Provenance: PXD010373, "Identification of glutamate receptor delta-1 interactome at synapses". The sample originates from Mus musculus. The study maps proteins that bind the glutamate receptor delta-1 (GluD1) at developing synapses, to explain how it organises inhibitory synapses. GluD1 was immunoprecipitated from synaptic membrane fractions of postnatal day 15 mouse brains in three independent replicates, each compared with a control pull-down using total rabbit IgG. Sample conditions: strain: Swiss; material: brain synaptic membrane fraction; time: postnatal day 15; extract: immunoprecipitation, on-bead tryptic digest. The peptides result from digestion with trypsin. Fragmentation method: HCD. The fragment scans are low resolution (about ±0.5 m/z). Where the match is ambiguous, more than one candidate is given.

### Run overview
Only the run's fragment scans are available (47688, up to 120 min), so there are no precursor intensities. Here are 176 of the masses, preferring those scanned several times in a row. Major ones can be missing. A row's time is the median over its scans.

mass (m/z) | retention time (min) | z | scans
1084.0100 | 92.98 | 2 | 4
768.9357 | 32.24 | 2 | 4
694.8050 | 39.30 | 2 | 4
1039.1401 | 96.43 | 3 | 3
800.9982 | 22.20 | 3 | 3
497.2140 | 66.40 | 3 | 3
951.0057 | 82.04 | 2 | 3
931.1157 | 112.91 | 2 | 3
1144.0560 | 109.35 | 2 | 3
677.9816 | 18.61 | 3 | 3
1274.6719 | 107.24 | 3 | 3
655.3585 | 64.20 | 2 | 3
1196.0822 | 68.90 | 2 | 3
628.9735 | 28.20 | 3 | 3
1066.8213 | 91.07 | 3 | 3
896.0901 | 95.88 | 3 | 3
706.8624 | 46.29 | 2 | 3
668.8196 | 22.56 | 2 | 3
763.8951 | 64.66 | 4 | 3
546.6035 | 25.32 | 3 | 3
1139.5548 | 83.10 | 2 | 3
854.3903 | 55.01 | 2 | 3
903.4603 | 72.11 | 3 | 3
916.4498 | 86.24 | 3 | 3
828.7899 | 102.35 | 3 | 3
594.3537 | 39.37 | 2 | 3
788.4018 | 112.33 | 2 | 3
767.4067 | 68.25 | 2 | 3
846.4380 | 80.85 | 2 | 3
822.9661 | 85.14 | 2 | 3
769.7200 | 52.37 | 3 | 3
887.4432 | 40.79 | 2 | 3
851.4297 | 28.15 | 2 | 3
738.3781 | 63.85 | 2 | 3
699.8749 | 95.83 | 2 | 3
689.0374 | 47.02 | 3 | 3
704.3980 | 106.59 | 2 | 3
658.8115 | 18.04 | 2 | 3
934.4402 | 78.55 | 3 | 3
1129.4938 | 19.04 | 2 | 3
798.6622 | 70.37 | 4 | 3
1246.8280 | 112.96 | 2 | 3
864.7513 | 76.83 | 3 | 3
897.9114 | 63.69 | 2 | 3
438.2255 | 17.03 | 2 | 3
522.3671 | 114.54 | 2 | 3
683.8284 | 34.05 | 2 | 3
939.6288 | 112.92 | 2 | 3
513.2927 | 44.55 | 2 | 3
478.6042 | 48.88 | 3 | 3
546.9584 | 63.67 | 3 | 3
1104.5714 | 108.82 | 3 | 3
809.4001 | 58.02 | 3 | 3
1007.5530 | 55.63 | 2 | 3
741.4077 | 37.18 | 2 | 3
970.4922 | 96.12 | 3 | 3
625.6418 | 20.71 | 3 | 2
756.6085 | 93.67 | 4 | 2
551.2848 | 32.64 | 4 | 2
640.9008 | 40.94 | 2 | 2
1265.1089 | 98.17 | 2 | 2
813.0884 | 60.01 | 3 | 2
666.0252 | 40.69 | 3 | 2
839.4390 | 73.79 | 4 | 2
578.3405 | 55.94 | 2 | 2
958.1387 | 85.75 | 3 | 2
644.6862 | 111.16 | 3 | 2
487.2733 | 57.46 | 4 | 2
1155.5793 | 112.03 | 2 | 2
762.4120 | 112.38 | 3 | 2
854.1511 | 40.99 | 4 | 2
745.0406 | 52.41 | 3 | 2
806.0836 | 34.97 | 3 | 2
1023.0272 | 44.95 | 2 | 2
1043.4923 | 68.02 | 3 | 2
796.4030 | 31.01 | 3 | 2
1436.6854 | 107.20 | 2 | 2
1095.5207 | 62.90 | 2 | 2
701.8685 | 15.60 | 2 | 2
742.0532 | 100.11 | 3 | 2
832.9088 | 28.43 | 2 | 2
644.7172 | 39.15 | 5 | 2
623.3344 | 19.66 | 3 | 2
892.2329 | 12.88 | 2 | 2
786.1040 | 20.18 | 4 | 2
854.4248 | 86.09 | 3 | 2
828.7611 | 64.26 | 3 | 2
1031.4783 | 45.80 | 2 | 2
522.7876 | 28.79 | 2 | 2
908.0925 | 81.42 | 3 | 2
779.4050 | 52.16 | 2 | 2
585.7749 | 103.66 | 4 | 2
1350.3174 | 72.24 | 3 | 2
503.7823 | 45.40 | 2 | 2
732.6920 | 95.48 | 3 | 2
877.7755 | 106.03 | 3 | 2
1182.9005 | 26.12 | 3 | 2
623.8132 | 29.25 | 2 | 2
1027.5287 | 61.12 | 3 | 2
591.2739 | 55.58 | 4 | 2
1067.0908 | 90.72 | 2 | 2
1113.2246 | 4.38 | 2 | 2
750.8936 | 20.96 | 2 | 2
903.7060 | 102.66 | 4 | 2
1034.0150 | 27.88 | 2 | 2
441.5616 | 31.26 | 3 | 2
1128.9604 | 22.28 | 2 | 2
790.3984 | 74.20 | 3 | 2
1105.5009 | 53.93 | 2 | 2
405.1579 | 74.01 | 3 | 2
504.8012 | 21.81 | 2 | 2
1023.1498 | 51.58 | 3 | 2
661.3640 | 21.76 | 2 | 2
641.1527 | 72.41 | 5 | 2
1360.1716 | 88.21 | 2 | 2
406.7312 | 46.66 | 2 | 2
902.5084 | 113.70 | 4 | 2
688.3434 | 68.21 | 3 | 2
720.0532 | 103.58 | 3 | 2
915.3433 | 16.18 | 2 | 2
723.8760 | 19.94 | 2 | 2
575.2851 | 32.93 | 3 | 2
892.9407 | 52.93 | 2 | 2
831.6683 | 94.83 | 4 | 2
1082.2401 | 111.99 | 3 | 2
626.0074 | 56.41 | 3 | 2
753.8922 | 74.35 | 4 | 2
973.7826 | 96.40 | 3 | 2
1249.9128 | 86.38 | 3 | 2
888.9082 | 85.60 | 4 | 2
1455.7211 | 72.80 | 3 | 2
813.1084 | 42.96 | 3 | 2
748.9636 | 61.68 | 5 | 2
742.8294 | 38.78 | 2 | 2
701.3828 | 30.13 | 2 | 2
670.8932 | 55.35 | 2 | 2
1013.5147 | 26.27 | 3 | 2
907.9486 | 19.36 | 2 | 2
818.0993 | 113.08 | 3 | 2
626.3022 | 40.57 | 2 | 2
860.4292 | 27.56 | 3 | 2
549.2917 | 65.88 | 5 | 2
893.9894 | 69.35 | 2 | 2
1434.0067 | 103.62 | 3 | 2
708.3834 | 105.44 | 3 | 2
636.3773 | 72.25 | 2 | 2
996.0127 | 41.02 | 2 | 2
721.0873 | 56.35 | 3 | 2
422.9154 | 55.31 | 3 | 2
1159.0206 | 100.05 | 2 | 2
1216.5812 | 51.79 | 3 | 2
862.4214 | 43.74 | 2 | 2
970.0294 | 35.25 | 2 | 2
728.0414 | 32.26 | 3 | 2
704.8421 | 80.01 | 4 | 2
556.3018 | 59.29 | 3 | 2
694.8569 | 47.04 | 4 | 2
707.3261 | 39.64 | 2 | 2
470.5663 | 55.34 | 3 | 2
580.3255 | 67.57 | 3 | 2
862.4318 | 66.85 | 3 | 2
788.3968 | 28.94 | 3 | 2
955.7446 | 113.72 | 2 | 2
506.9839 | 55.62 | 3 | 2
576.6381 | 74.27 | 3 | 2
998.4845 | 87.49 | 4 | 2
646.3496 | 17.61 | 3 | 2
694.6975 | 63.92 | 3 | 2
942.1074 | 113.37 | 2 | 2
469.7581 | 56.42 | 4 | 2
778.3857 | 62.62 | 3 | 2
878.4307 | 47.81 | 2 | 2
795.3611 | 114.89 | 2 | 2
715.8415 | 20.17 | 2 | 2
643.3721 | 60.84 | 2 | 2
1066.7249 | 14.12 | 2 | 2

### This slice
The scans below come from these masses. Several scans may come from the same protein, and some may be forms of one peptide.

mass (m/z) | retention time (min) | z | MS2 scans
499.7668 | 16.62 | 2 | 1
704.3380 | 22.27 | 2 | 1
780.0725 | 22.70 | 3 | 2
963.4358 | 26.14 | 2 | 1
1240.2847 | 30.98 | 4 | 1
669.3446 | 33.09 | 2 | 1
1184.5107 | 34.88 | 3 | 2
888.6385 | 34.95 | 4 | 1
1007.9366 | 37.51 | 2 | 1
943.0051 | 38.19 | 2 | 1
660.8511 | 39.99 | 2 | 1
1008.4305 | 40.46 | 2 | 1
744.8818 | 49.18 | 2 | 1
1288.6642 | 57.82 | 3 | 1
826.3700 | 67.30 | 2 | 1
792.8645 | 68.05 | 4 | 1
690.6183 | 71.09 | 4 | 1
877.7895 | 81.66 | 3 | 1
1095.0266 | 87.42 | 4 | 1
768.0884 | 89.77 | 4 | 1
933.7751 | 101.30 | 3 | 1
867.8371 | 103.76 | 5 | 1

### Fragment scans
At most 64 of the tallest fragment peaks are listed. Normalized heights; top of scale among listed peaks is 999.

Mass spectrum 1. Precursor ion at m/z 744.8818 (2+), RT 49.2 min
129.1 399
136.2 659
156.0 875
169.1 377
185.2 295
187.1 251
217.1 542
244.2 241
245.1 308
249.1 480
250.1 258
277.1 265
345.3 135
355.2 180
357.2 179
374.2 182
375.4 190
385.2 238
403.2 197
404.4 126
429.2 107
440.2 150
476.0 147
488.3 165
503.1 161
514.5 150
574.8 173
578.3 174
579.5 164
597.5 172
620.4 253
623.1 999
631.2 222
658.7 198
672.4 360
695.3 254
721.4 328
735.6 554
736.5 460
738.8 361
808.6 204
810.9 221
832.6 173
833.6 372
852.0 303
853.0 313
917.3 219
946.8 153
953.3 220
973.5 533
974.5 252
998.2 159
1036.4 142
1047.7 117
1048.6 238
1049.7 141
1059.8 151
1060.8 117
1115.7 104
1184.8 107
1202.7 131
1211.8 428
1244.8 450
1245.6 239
Candidate sequences:
1. LMSALTQLKESMH (prob. 99%)
Protein: a variant or close relative of Disabled homolog 2-interacting protein (Dab2ip, Q3UHC7)
Ion assignments: 623.1 is y11^2, 156.0 is y1, 735.6 is prec-H2O^2, 217.1 is a2, 973.5 is y8, 1244.8 is y11, 245.1 is b2, 974.5 is y8 13C, 1245.6 is y11 13C, 385.2 is b4-H2O, 631.2 is y5, 403.2 is b4, 374.2 is y3, 488.3 is a5, 503.1 is y4, 1202.7 is b11, 1184.8 is b11-H2O, 1115.7 is b10

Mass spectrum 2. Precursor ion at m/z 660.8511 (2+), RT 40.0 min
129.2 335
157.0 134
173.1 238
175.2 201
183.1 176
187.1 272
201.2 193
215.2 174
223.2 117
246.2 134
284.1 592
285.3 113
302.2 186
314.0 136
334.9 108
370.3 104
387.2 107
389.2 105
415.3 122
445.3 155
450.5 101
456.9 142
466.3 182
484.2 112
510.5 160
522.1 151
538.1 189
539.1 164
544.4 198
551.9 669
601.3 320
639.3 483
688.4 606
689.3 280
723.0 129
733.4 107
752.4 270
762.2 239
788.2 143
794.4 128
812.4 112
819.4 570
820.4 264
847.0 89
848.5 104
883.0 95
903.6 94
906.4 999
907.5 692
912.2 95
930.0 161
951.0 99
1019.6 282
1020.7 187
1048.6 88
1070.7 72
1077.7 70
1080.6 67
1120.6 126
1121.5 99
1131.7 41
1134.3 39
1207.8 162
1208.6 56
Candidate sequences:
1. LSTLSMSGQQLR (prob. 99%)
Protein: Membrane progestin receptor beta (Paqr8, Q80ZE5)
Ion assignments: 906.4 is y8, 907.5 is y8 13C, 551.9 is y10-H2O^2, 688.4 is y6, 284.1 is b3-H2O, 819.4 is y7, 601.3 is y5, 1019.6 is y9, 689.3 is y6 13C, 820.4 is y7 13C, 173.1 is a2, 175.2 is y1, 544.4 is y4, 201.2 is b2, 1020.7 is y9 13C, 302.2 is b3, 183.1 is b2-H2O, 510.5 is y9^2, 1120.6 is y10, 415.3 is b4, 387.2 is a4, 1121.5 is y10 13C

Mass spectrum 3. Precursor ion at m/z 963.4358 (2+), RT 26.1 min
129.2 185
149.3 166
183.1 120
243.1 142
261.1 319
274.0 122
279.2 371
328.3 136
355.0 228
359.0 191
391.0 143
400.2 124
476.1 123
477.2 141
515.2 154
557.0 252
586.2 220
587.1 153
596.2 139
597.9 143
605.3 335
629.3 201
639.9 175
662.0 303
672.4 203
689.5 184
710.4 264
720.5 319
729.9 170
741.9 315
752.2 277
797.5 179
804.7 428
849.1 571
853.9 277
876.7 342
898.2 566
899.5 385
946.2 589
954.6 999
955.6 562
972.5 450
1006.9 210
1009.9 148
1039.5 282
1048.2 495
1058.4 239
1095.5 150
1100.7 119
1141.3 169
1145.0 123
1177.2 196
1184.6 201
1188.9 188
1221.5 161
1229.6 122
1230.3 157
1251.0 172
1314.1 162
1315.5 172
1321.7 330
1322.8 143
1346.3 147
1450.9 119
Candidate sequences:
1. GKERDEAWSFDGASENK (prob. 90%)
Protein: Phosphatase and actin regulator 3 (Phactr3, Q8BYK5)
Ion assignments: 972.5 is b8, 605.3 is y6, 1321.7 is b11, 720.5 is y7, 261.1 is y2, 586.2 is b5, 129.2 is y1-H2O, 1322.8 is b11 13C, 477.2 is y4

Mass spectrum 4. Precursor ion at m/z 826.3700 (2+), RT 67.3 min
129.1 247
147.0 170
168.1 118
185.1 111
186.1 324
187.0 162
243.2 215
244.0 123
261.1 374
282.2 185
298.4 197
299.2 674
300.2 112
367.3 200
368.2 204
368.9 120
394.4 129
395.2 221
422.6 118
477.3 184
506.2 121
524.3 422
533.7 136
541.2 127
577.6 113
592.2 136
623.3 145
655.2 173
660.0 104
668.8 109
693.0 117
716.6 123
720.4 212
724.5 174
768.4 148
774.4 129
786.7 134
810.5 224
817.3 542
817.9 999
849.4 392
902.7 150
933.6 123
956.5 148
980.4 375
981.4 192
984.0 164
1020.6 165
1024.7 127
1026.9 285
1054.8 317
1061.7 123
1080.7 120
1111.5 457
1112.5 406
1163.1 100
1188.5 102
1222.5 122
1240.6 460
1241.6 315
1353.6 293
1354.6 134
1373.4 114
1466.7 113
Candidate sequences:
1. QGLLEMMEQDSENK (prob. 99%)
Protein: Phosphatase and actin regulator 3 (Phactr3, Q8BYK5)
Ion assignments: 299.2 is b3, 817.3 is prec-H2O^2, 1240.6 is y10, 1111.5 is y9, 524.3 is b5-NH3, 1112.5 is y9 13C, 849.4 is y7, 980.4 is y8, 261.1 is y2, 186.1 is b2, 1241.6 is y10 13C, 1353.6 is y11, 129.1 is y1-H2O, 395.2 is b4-NH3, 243.2 is y2-H2O, 720.4 is y6, 981.4 is y8 13C, 282.2 is b3-NH3, 477.3 is y4, 147.0 is y1, 592.2 is y5, 1354.6 is y11 13C, 394.4 is b4-H2O, 1222.5 is y10-H2O, 168.1 is b2-H2O, 1466.7 is y12

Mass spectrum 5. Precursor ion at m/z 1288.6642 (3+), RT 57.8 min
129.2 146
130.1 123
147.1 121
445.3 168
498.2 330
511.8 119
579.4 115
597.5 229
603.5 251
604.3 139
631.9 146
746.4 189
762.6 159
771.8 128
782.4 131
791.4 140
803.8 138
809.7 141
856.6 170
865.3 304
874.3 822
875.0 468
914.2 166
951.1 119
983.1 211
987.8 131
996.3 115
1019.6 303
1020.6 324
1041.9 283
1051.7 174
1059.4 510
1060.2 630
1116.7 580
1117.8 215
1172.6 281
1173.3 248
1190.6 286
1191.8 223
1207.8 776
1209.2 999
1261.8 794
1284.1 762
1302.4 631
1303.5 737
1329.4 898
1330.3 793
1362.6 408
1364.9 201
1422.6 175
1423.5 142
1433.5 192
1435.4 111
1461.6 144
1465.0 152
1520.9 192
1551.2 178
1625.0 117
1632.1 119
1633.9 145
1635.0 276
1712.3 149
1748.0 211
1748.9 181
Candidate sequences:
1. ILRDVHTALSTPGSGQLPGTNDLASTPGSGSSSVSAGLQK (prob. 90%)
Protein: Disabled homolog 2-interacting protein (Dab2ip, Q3UHC7)
Ion assignments: 1329.4 is y29^2, 874.3 is b17^2, 1261.8 is y14, 1207.8 is b11, 1302.4 is b26^2, 1362.6 is y15, 498.2 is b4 or y5-H2O, 1020.6 is y11, 1019.6 is b9, 1190.6 is b11-NH3, 1172.6 is b23^2, 603.5 is y6, 597.5 is b5, 1520.9 is y17, 445.3 is y4, 129.2 is y1-H2O, 1633.9 is y18 or b16, 782.4 is b23^3, 147.1 is y1, 951.1 is b19^2, 579.4 is b5-H2O

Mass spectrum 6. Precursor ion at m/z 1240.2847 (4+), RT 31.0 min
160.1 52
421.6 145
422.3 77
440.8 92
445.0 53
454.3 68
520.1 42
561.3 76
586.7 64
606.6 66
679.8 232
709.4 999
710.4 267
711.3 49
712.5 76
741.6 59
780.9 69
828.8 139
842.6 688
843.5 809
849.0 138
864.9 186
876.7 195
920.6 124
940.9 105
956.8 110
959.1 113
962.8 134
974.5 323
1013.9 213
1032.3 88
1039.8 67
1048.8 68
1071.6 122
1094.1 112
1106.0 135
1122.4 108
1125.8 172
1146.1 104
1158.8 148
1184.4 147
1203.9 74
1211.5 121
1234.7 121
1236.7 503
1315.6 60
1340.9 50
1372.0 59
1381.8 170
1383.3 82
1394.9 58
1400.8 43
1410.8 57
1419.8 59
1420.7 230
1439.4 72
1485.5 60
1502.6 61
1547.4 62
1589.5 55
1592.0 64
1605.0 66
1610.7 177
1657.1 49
Candidate sequences: no confident match

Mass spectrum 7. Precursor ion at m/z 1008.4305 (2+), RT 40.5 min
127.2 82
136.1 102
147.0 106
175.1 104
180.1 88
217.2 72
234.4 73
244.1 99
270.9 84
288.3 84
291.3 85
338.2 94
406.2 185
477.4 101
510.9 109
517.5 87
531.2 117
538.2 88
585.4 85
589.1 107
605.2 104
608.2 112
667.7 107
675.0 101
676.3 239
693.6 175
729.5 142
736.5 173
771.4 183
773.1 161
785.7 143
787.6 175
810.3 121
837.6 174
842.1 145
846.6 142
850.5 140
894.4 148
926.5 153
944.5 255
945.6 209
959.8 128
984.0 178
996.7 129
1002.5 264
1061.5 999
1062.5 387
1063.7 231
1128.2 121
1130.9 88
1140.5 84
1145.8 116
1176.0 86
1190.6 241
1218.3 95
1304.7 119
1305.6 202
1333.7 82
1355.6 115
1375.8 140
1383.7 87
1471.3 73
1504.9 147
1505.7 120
Candidate sequences:
1. SSSYSEANEPDLQMAN(deam)GSK (prob. 98%)
Protein: Disabled homolog 2-interacting protein (Dab2ip, Q3UHC7)
Ion assignments: 1061.5 is y10, 1062.5 is y10 13C, 1190.6 is y11, 406.2 is y4, 736.5 is y7, 1504.9 is y14, 1375.8 is y13, 1304.7 is y12, 531.2 is y10^2, 608.2 is y6, 147.0 is y1 or a2, 175.1 is b2, 136.1 is immonium Y, 477.4 is y5, 244.1 is b3-H2O, 291.3 is y3, 217.2 is y2-NH3

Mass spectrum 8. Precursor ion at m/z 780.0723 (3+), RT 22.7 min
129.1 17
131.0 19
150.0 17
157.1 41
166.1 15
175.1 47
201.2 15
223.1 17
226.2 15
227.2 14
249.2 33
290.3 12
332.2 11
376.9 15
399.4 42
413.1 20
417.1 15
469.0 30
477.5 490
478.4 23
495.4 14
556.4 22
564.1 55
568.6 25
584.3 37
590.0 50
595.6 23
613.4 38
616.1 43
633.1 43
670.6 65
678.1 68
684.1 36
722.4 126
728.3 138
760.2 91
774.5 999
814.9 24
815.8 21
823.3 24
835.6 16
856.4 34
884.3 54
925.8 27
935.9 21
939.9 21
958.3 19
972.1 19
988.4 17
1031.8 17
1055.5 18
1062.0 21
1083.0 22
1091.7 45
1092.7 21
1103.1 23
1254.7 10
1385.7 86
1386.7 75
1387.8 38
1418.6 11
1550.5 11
Candidate sequences:
1. SIELEHFEERDKRPRPGSR (prob. 90%)
Protein: Serine/threonine-protein kinase DCLK2 (Dclk2, Q6PGN3)
Ion assignments: 774.5 is prec-H2O^3, 477.5 is y8^2, 722.4 is b18^3, 1385.7 is b11, 1386.7 is b11 13C, 670.6 is y16^3, 175.1 is y1, 157.1 is y1-H2O, 856.4 is b7, 413.1 is y7^2

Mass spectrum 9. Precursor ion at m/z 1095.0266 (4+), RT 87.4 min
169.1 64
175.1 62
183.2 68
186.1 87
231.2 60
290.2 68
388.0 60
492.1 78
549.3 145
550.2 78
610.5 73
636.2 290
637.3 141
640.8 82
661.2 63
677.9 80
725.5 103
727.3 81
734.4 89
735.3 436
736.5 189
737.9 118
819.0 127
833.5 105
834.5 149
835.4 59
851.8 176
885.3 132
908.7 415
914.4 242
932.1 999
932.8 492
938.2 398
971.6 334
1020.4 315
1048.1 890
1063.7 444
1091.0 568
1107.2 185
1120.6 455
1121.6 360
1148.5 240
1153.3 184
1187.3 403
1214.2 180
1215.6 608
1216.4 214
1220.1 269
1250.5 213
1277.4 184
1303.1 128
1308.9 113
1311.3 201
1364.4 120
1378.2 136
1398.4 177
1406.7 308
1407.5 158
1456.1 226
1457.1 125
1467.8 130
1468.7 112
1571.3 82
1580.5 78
Candidate sequences:
1. LWDFRDPSIHSVNVFQGHTDTVTSAVFTVGDNVVSGSDDR (prob. 99%)
Protein: WD repeat-containing protein 37 (Wdr37, Q8CBE3)
Ion assignments: 1120.6 is y11, 1063.7 is y10, 735.3 is y7, 938.2 is b25^3, 971.6 is b16^2, 636.2 is y6, 914.4 is b24^3, 1456.1 is b26^2, 1250.5 is b10-NH3, 851.8 is b22^3, 834.5 is y8, 549.3 is y5, 637.3 is y6 13C, 885.3 is b23^3, 1467.8 is y14, 1468.7 is y14 13C, 833.5 is b6, 734.4 is y14^2, 727.3 is b12^2, 677.9 is b11^2, 492.1 is y4, 610.5 is y12^2, 290.2 is y2, 661.2 is y13^2, 175.1 is y1, 388.0 is y3-NH3, 835.4 is y8 13C

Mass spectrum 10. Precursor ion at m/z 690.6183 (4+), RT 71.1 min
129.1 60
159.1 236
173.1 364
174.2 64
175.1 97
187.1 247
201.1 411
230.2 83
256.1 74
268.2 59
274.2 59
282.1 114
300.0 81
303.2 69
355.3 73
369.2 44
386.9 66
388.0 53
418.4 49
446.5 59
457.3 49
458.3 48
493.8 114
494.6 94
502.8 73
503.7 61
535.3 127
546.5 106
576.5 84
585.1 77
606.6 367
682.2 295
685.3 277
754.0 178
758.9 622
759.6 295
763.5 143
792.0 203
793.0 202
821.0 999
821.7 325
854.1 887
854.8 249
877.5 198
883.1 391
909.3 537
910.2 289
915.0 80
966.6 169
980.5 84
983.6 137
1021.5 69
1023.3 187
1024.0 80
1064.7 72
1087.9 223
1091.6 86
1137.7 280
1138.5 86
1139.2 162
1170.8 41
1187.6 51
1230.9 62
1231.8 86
Candidate sequences:
1. LSVSVTQLDPKEEELSLQDITMRK (prob. 99%)
Protein: Actin-binding protein WASF1 (Wasf1, Q8R5H6)
Ion assignments: 821.0 is y21^3, 854.1 is y22^3, 758.9 is y19^3, 909.3 is y15^2, 201.1 is b2, 883.1 is y23^3, 606.6 is y15^3, 173.1 is a2, 1137.7 is y19^2, 792.0 is y20^3, 1023.3 is y17^2, 966.6 is y16^2, 763.5 is y6, 535.3 is y4, 282.1 is b3-H2O, 546.5 is y9^2, 1091.6 is y9, 300.0 is b3, 585.1 is b11^2, 502.8 is y8^2, 303.2 is y2, 1230.9 is y21^2, 129.1 is y1-H2O, 268.2 is y4^2, 446.5 is y7^2, 369.2 is b4-H2O

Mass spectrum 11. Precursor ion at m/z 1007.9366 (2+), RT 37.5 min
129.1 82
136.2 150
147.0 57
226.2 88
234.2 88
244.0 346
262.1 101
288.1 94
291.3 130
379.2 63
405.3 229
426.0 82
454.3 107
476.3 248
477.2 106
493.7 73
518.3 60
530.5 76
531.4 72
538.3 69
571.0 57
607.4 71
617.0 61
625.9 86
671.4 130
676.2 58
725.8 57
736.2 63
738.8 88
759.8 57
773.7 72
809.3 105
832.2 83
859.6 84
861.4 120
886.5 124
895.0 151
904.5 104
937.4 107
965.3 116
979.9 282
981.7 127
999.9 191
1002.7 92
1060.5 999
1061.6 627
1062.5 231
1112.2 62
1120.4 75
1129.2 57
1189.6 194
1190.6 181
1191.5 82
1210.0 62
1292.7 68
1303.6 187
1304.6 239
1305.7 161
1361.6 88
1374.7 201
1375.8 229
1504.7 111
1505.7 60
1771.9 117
Candidate sequences:
1. SSSYSEANEPDLQMANGSK (prob. 99%)
Protein: Disabled homolog 2-interacting protein (Dab2ip, Q3UHC7)
Ion assignments: 1060.5 is y10, 1061.6 is y10 13C, 244.0 is b3-H2O, 476.3 is y5, 405.3 is y4, 1374.7 is y13, 1189.6 is y11, 1303.6 is y12, 1190.6 is y11 13C, 136.2 is immonium Y, 291.3 is y3, 937.4 is b9-H2O, 477.2 is y5 13C, 809.3 is b8-NH3, 262.1 is b3, 234.2 is y2 or a3, 129.1 is y1-H2O, 607.4 is y6

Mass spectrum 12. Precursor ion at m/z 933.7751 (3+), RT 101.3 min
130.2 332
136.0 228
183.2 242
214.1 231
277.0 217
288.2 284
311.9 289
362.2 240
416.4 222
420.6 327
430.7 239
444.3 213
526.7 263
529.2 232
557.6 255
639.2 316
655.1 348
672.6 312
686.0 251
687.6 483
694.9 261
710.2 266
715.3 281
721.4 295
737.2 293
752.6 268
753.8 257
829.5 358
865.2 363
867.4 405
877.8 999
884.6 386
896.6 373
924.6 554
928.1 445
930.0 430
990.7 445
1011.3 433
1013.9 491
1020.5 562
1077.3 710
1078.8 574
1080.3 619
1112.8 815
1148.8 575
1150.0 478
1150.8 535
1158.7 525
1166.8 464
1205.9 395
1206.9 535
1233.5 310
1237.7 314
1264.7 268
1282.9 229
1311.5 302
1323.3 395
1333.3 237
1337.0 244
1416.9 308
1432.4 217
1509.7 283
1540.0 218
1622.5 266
Candidate sequences: no reliable match

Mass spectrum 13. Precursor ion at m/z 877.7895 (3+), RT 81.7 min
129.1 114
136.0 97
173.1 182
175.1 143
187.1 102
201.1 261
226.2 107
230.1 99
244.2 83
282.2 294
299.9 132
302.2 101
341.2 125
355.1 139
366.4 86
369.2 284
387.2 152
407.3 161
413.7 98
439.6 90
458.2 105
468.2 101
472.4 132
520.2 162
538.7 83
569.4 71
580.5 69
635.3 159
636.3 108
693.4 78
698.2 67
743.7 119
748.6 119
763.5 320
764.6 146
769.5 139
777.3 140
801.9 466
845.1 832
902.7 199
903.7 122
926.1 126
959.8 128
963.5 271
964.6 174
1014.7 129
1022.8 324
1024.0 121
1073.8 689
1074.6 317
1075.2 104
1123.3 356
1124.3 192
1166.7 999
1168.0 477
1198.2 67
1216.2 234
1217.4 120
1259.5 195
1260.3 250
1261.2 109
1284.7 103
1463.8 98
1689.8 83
Compared with scan 10, this peptide measures about 128.10 Da lighter. Shared peaks include scan 10's b2. Moved by the same mass, divided by the ion's charge: scan 10's y2 to 175.1 (y1 here), y4 to 407.3 (y3 here), y6 to 635.3 (y5 here), y9 to 963.5 (y8 here), y15^2 to 845.1 (y14^2 here).
Candidate sequences:
1. LSVSVTQLDPKEEELSLQDITMR (prob. 99%)
Protein: Actin-binding protein WASF1 (Wasf1, Q8R5H6)
Ion assignments: 1166.7 is y20^2, 845.1 is y14^2, 1073.8 is y18^2, 1123.3 is y19^2, 1022.8 is y17^2, 763.5 is y6, 282.2 is b3-H2O, 369.2 is b4-H2O, 963.5 is y8, 201.1 is b2, 1216.2 is y21^2, 902.7 is y15^2, 1259.5 is y22^2, 173.1 is a2, 964.6 is y8 13C, 520.2 is y4, 407.3 is y3, 635.3 is y5, 387.2 is b4, 764.6 is y6 13C, 175.1 is y1, 769.5 is b14-H2O^2, 472.4 is b9^2, 926.1 is b17-H2O^2, 458.2 is a5, 468.2 is b5-H2O, 1463.8 is y12, 538.7 is y9^2, 569.4 is b6-H2O, 698.2 is b7-NH3

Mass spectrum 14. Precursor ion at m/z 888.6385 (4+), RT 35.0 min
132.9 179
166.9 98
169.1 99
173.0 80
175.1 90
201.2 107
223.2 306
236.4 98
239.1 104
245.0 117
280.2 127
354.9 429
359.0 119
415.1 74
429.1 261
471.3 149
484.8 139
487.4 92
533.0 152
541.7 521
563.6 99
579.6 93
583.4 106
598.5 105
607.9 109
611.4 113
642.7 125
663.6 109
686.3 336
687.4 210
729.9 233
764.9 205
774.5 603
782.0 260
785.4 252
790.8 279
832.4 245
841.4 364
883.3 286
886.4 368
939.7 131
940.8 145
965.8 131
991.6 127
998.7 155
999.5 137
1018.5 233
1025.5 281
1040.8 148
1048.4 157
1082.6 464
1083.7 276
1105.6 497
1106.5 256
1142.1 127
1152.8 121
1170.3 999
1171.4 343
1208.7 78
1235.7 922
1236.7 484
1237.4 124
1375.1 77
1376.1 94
Candidate sequences:
1. AERPEKDSETSSEDDSDSEDEMPVTVNTPQAR (prob. 90%)
Protein: Treacle protein (Tcof1, O08784)
Ion assignments: 1170.3 is b21^2, 1235.7 is b22^2, 541.7 is y10^2, 1105.6 is b20^2, 1082.6 is y10, 886.4 is y8, 686.3 is y6, 1025.5 is b9-NH3, 1083.7 is y10 13C, 785.4 is y7, 1048.4 is b19^2, 471.3 is y4, 939.7 is b17^2, 201.2 is b2, 583.4 is b5, 236.4 is y4^2, 175.1 is y1, 173.0 is a2, 1375.1 is b25-H2O^2

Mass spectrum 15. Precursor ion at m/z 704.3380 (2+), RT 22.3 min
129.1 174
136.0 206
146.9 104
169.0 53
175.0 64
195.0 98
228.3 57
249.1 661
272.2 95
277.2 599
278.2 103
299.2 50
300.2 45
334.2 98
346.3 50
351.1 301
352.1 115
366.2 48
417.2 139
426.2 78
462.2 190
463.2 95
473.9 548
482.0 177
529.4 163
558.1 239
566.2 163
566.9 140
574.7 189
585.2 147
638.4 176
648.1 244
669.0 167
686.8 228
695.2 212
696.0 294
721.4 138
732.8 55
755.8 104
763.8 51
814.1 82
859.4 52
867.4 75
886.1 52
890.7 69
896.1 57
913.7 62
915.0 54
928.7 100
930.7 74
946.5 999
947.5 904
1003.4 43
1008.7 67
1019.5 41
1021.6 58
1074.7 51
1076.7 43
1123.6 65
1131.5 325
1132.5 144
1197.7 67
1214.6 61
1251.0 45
Candidate sequences:
1. YLGQPEMGDKNR (prob. 70%)
Protein: Mediator of RNA polymerase II transcription subunit 18 (Med18, Q9CZ82), if the peptide is right
Ion assignments: 946.5 is y8, 249.1 is a2, 277.2 is b2, 473.9 is y8^2, 1131.5 is y10, 695.2 is prec-H2O^2, 462.2 is b4, 566.2 is y10^2, 1132.5 is y10 13C, 417.2 is y3, 334.2 is b3, 272.2 is y2-NH3, 175.0 is y1, 859.4 is b8-NH3

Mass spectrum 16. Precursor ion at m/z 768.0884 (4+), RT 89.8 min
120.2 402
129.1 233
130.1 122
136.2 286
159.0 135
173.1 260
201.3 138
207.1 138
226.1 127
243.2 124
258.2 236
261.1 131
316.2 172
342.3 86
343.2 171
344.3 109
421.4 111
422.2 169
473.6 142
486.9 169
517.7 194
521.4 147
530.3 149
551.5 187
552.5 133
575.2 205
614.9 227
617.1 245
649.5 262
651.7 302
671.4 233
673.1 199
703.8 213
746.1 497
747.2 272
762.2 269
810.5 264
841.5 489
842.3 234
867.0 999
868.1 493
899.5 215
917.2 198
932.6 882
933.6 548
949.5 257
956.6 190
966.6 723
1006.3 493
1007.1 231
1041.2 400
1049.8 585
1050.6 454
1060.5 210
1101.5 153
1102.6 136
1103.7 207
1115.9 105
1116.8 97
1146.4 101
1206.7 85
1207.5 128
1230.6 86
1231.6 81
Candidate sequences:
1. FGSKEEYMSFMNQFLEHEWTNMQR (prob. 90%)
Protein: Disabled homolog 2-interacting protein (Dab2ip, Q3UHC7)
Ion assignments: 867.0 is y13^2, 932.6 is y14^2, 1049.8 is y16^2, 746.1 is y11^2 or b18^3, 1006.3 is y15^2, 120.2 is immonium F, 136.2 is immonium Y, 649.5 is y5, 551.5 is y8^2, 486.9 is b8^2, 1101.5 is y8, 530.3 is b9^2 or y4-H2O, 1102.6 is y8 13C, 159.0 is immonium W, 421.4 is b7^2, 1230.6 is y9, 1206.7 is b10, 1231.6 is y9 13C

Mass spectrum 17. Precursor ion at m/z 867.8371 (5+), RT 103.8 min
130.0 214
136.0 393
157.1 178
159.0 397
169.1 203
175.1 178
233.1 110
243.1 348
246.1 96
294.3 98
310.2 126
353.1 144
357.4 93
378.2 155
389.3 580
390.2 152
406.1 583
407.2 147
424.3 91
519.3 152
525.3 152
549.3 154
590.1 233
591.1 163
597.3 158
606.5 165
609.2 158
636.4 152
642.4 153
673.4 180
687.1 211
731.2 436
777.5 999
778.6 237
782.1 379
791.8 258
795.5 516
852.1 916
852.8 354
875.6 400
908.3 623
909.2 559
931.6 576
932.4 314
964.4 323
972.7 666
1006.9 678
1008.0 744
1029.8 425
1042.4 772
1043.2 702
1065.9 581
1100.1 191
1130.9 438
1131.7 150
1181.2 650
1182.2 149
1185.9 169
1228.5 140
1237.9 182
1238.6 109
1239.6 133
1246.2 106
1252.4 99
Candidate sequences:
1. QGPSPVSPNALDRTAAWLLTMNAQLLEDEGLGPDPPHRDR (prob. 90%)
Protein: Disabled homolog 2-interacting protein (Dab2ip, Q3UHC7)
Ion assignments: 777.5 is y6, 852.1 is y15^2, 1008.0 is y18^2, 972.7 is y26^3 or y17^2, 1181.2 is y21^2, 389.3 is y6^2, 931.6 is b18^2, 795.5 is y14^2, 1130.9 is y20^2, 159.0 is immonium W, 782.1 is b16^2, 778.6 is y6 13C, 169.1 is b2-NH3, 1237.9 is y22^2, 673.4 is y12^2, 175.1 is y1, 157.1 is y1-H2O, 609.2 is y11^2, 549.3 is b6-NH3, 636.4 is b7-NH3, 353.1 is b4-NH3, 1228.5 is y33^3 or y22-H2O^2

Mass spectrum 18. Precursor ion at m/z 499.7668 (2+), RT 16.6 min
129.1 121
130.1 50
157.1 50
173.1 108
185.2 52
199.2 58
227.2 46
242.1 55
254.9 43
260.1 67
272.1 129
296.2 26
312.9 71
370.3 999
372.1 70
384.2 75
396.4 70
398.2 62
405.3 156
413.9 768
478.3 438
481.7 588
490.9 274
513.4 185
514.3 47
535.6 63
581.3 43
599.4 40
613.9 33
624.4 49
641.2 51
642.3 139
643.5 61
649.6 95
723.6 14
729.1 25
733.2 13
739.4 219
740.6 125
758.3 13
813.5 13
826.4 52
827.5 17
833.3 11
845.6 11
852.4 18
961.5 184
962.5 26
Candidate sequences:
1. GDSPELKPR (prob. 99%)
Protein: Disabled homolog 2-interacting protein (Dab2ip, Q3UHC7)
Ion assignments: 370.3 is y6^2, 413.9 is y7^2, 490.9 is prec-H2O^2, 739.4 is y6, 513.4 is y4, 642.3 is y5, 272.1 is y2, 740.6 is y6 13C, 173.1 is b2, 260.1 is b3, 643.5 is y5 13C, 242.1 is b3-H2O, 826.4 is y7, 157.1 is y1-H2O, 624.4 is y5-H2O, 514.3 is y4 13C, 581.3 is b6-H2O, 827.5 is y7 13C

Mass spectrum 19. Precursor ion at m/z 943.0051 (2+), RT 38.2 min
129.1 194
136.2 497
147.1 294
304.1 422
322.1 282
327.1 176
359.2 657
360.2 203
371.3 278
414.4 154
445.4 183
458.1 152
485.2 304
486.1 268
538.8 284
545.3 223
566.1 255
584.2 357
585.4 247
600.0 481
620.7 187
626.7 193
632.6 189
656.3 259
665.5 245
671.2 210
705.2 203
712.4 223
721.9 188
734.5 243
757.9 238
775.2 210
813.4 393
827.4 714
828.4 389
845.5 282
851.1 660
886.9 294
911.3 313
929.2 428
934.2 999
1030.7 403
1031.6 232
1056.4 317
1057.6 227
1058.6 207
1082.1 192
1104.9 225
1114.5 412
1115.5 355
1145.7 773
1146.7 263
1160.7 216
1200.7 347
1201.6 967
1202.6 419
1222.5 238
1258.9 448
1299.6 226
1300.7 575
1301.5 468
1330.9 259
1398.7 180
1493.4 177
Candidate sequences:
1. LAGEGQAIDGAELSKGQLK (prob. 99%)
Protein: WD repeat-containing protein 37 (Wdr37, Q8CBE3)
Ion assignments: 934.2 is prec-H2O^2, 1145.7 is y11, 851.1 is y17^2, 1258.9 is y12, 1030.7 is y10, 886.9 is y18^2, 147.1 is y1, 371.3 is b4, 1146.7 is y11 13C, 665.5 is y13^2, 757.9 is y15^2, 1031.6 is y10 13C, 129.1 is y1-H2O, 445.4 is y4

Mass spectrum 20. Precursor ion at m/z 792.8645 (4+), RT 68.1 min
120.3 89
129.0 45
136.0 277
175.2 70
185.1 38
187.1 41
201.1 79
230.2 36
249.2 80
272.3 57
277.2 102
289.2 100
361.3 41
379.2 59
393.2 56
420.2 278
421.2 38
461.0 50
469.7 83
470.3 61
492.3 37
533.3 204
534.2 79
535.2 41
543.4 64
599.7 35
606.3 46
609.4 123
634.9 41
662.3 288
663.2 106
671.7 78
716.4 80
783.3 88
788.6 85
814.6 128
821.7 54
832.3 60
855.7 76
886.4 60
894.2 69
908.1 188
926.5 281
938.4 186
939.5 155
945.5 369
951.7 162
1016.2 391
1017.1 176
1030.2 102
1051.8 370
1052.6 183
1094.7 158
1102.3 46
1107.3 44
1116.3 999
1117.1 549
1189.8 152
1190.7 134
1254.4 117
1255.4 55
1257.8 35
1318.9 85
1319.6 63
Candidate sequences:
1. GDYGPPGREMDTARTPLSEAEFEEIMNR (prob. 99%)
Protein: Cleavage and polyadenylation specificity factor subunit 6 (Cpsf6, Q6NVF9)
Ion assignments: 1116.3 is b21^2, 1016.2 is b19^2, 1051.8 is b20^2, 945.5 is y25^3, 662.3 is y5, 926.5 is y24^3, 420.2 is y3, 136.0 is immonium Y, 533.3 is y4, 908.1 is b17^2, 938.4 is y7, 951.7 is b18^2, 1189.8 is b22^2, 1254.4 is b23^2 or y21-H2O^2, 663.2 is y5 13C, 289.2 is y2, 120.3 is immonium F, 783.3 is b8-NH3 or y13^2, 788.6 is prec-H2O^4, 1318.9 is b24^2, 469.7 is y7^2, 175.2 is y1, 1319.6 is a13, 393.2 is b4, 421.2 is y3 13C

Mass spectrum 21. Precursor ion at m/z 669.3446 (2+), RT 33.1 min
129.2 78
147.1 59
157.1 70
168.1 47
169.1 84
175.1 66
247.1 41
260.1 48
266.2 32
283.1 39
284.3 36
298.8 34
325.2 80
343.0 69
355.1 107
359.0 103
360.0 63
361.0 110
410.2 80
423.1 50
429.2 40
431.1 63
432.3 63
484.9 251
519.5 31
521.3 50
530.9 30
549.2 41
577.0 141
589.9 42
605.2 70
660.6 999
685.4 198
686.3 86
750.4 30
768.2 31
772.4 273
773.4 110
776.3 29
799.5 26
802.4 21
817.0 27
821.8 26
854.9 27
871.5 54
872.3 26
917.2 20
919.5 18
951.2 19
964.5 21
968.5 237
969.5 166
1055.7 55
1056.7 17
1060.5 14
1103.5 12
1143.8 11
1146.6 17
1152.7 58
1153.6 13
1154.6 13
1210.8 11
Candidate sequences:
1. QGPSPVSPNALDR (prob. 99%)
Protein: Disabled homolog 2-interacting protein (Dab2ip, Q3UHC7)
Ion assignments: 660.6 is prec-H2O^2, 772.4 is y7, 484.9 is y9^2, 968.5 is y9, 685.4 is y6, 969.5 is y9 13C, 577.0 is y11^2, 773.4 is y7 13C, 686.3 is y6 13C, 169.1 is b2-NH3, 157.1 is y1-H2O, 605.2 is y12^2, 175.1 is y1, 1152.7 is y11, 871.5 is y8, 168.1 is b2-H2O, 549.2 is b6-NH3, 283.1 is b3, 266.2 is b3-NH3, 750.4 is b8, 1153.6 is y11 13C

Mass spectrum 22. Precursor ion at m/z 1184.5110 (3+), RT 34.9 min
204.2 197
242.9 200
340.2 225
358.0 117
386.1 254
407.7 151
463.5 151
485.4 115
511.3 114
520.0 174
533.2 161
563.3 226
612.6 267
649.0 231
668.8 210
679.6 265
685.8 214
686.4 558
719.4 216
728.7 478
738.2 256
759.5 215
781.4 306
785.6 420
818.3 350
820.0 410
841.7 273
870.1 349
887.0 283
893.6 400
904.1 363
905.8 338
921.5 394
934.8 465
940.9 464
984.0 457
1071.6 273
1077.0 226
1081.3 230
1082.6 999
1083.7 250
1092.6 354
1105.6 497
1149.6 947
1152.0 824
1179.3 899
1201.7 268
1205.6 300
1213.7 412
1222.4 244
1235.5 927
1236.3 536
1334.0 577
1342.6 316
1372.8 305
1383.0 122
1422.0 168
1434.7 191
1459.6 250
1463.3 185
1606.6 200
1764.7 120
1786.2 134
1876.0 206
The same neutral mass as scan 14, in a different charge state and at about the same time. The peaks in common include that scan's b20^2, b22^2, y6, y7 and y10.
Candidate sequences:
1. AERPEKDSETSSEDDSDSEDEMPVTVNTPQAR (prob. 90%)
Protein: Treacle protein (Tcof1, O08784)
Ion assignments: 1082.6 is y10, 1235.5 is b22^2, 1334.0 is b24^2, 686.4 is y6, 1105.6 is b20^2, 785.6 is y7, 1213.7 is y11, 1342.6 is y12, 781.4 is b14^2, 1083.7 is y10 13C, 340.2 is b3-NH3, 1876.0 is y17

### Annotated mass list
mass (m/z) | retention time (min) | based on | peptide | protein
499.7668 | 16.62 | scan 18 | GDSPELKPR | Dab2ip
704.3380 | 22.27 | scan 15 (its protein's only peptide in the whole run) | YLGQPEMGDKNR (uncertain) | Med18, if the peptide is right (rests on one peptide)
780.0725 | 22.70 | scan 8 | SIELEHFEERDKRPRPGSR | Dclk2
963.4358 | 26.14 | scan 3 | GKERDEAWSFDGASENK | Phactr3
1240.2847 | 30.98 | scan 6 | unknown | -
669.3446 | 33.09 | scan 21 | QGPSPVSPNALDR | Dab2ip
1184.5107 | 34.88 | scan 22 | AERPEKDSETSSEDDSDSEDEMPVTVNTPQAR | Tcof1
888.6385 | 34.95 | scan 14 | AERPEKDSETSSEDDSDSEDEMPVTVNTPQAR | Tcof1
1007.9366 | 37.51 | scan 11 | SSSYSEANEPDLQMANGSK | Dab2ip
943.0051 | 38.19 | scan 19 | LAGEGQAIDGAELSKGQLK | Wdr37
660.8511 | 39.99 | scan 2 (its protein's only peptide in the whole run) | LSTLSMSGQQLR | Paqr8 (rests on one peptide)
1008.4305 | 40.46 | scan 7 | SSSYSEANEPDLQMAN(deam)GSK | Dab2ip
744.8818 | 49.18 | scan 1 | LMSALTQLKESMH | a variant or close relative of Dab2ip
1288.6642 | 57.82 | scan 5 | ILRDVHTALSTPGSGQLPGTNDLASTPGSGSSSVSAGLQK | Dab2ip
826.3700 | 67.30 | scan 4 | QGLLEMMEQDSENK | Phactr3
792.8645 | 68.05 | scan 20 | GDYGPPGREMDTARTPLSEAEFEEIMNR | Cpsf6
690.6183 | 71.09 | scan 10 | LSVSVTQLDPKEEELSLQDITMRK | Wasf1
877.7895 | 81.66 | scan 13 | LSVSVTQLDPKEEELSLQDITMR | Wasf1
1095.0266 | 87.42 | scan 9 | LWDFRDPSIHSVNVFQGHTDTVTSAVFTVGDNVVSGSDDR | Wdr37
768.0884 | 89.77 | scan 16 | FGSKEEYMSFMNQFLEHEWTNMQR | Dab2ip
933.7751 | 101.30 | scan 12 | unknown | -
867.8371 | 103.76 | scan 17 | QGPSPVSPNALDRTAAWLLTMNAQLLEDEGLGPDPPHRDR | Dab2ip

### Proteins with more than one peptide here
- Scans 1, 5, 7, 11, 16, 17, 18 and 21: 7 peptides of Disabled homolog 2-interacting protein (Dab2ip, Q3UHC7) or of its close relatives.
- Scans 3 and 4: 2 peptides of Phosphatase and actin regulator 3 (Phactr3, Q8BYK5). These scans cover residues 110-123 and 335-351 of its 558 residues.
- Scans 9 and 19: 2 peptides of WD repeat-containing protein 37 (Wdr37, Q8CBE3). These scans cover residues 90-108 and 351-390 of its 496 residues.
- Scans 10 and 13: 2 peptides of Actin-binding protein WASF1 (Wasf1, Q8R5H6). These scans cover residues 76-99 of its 559 residues.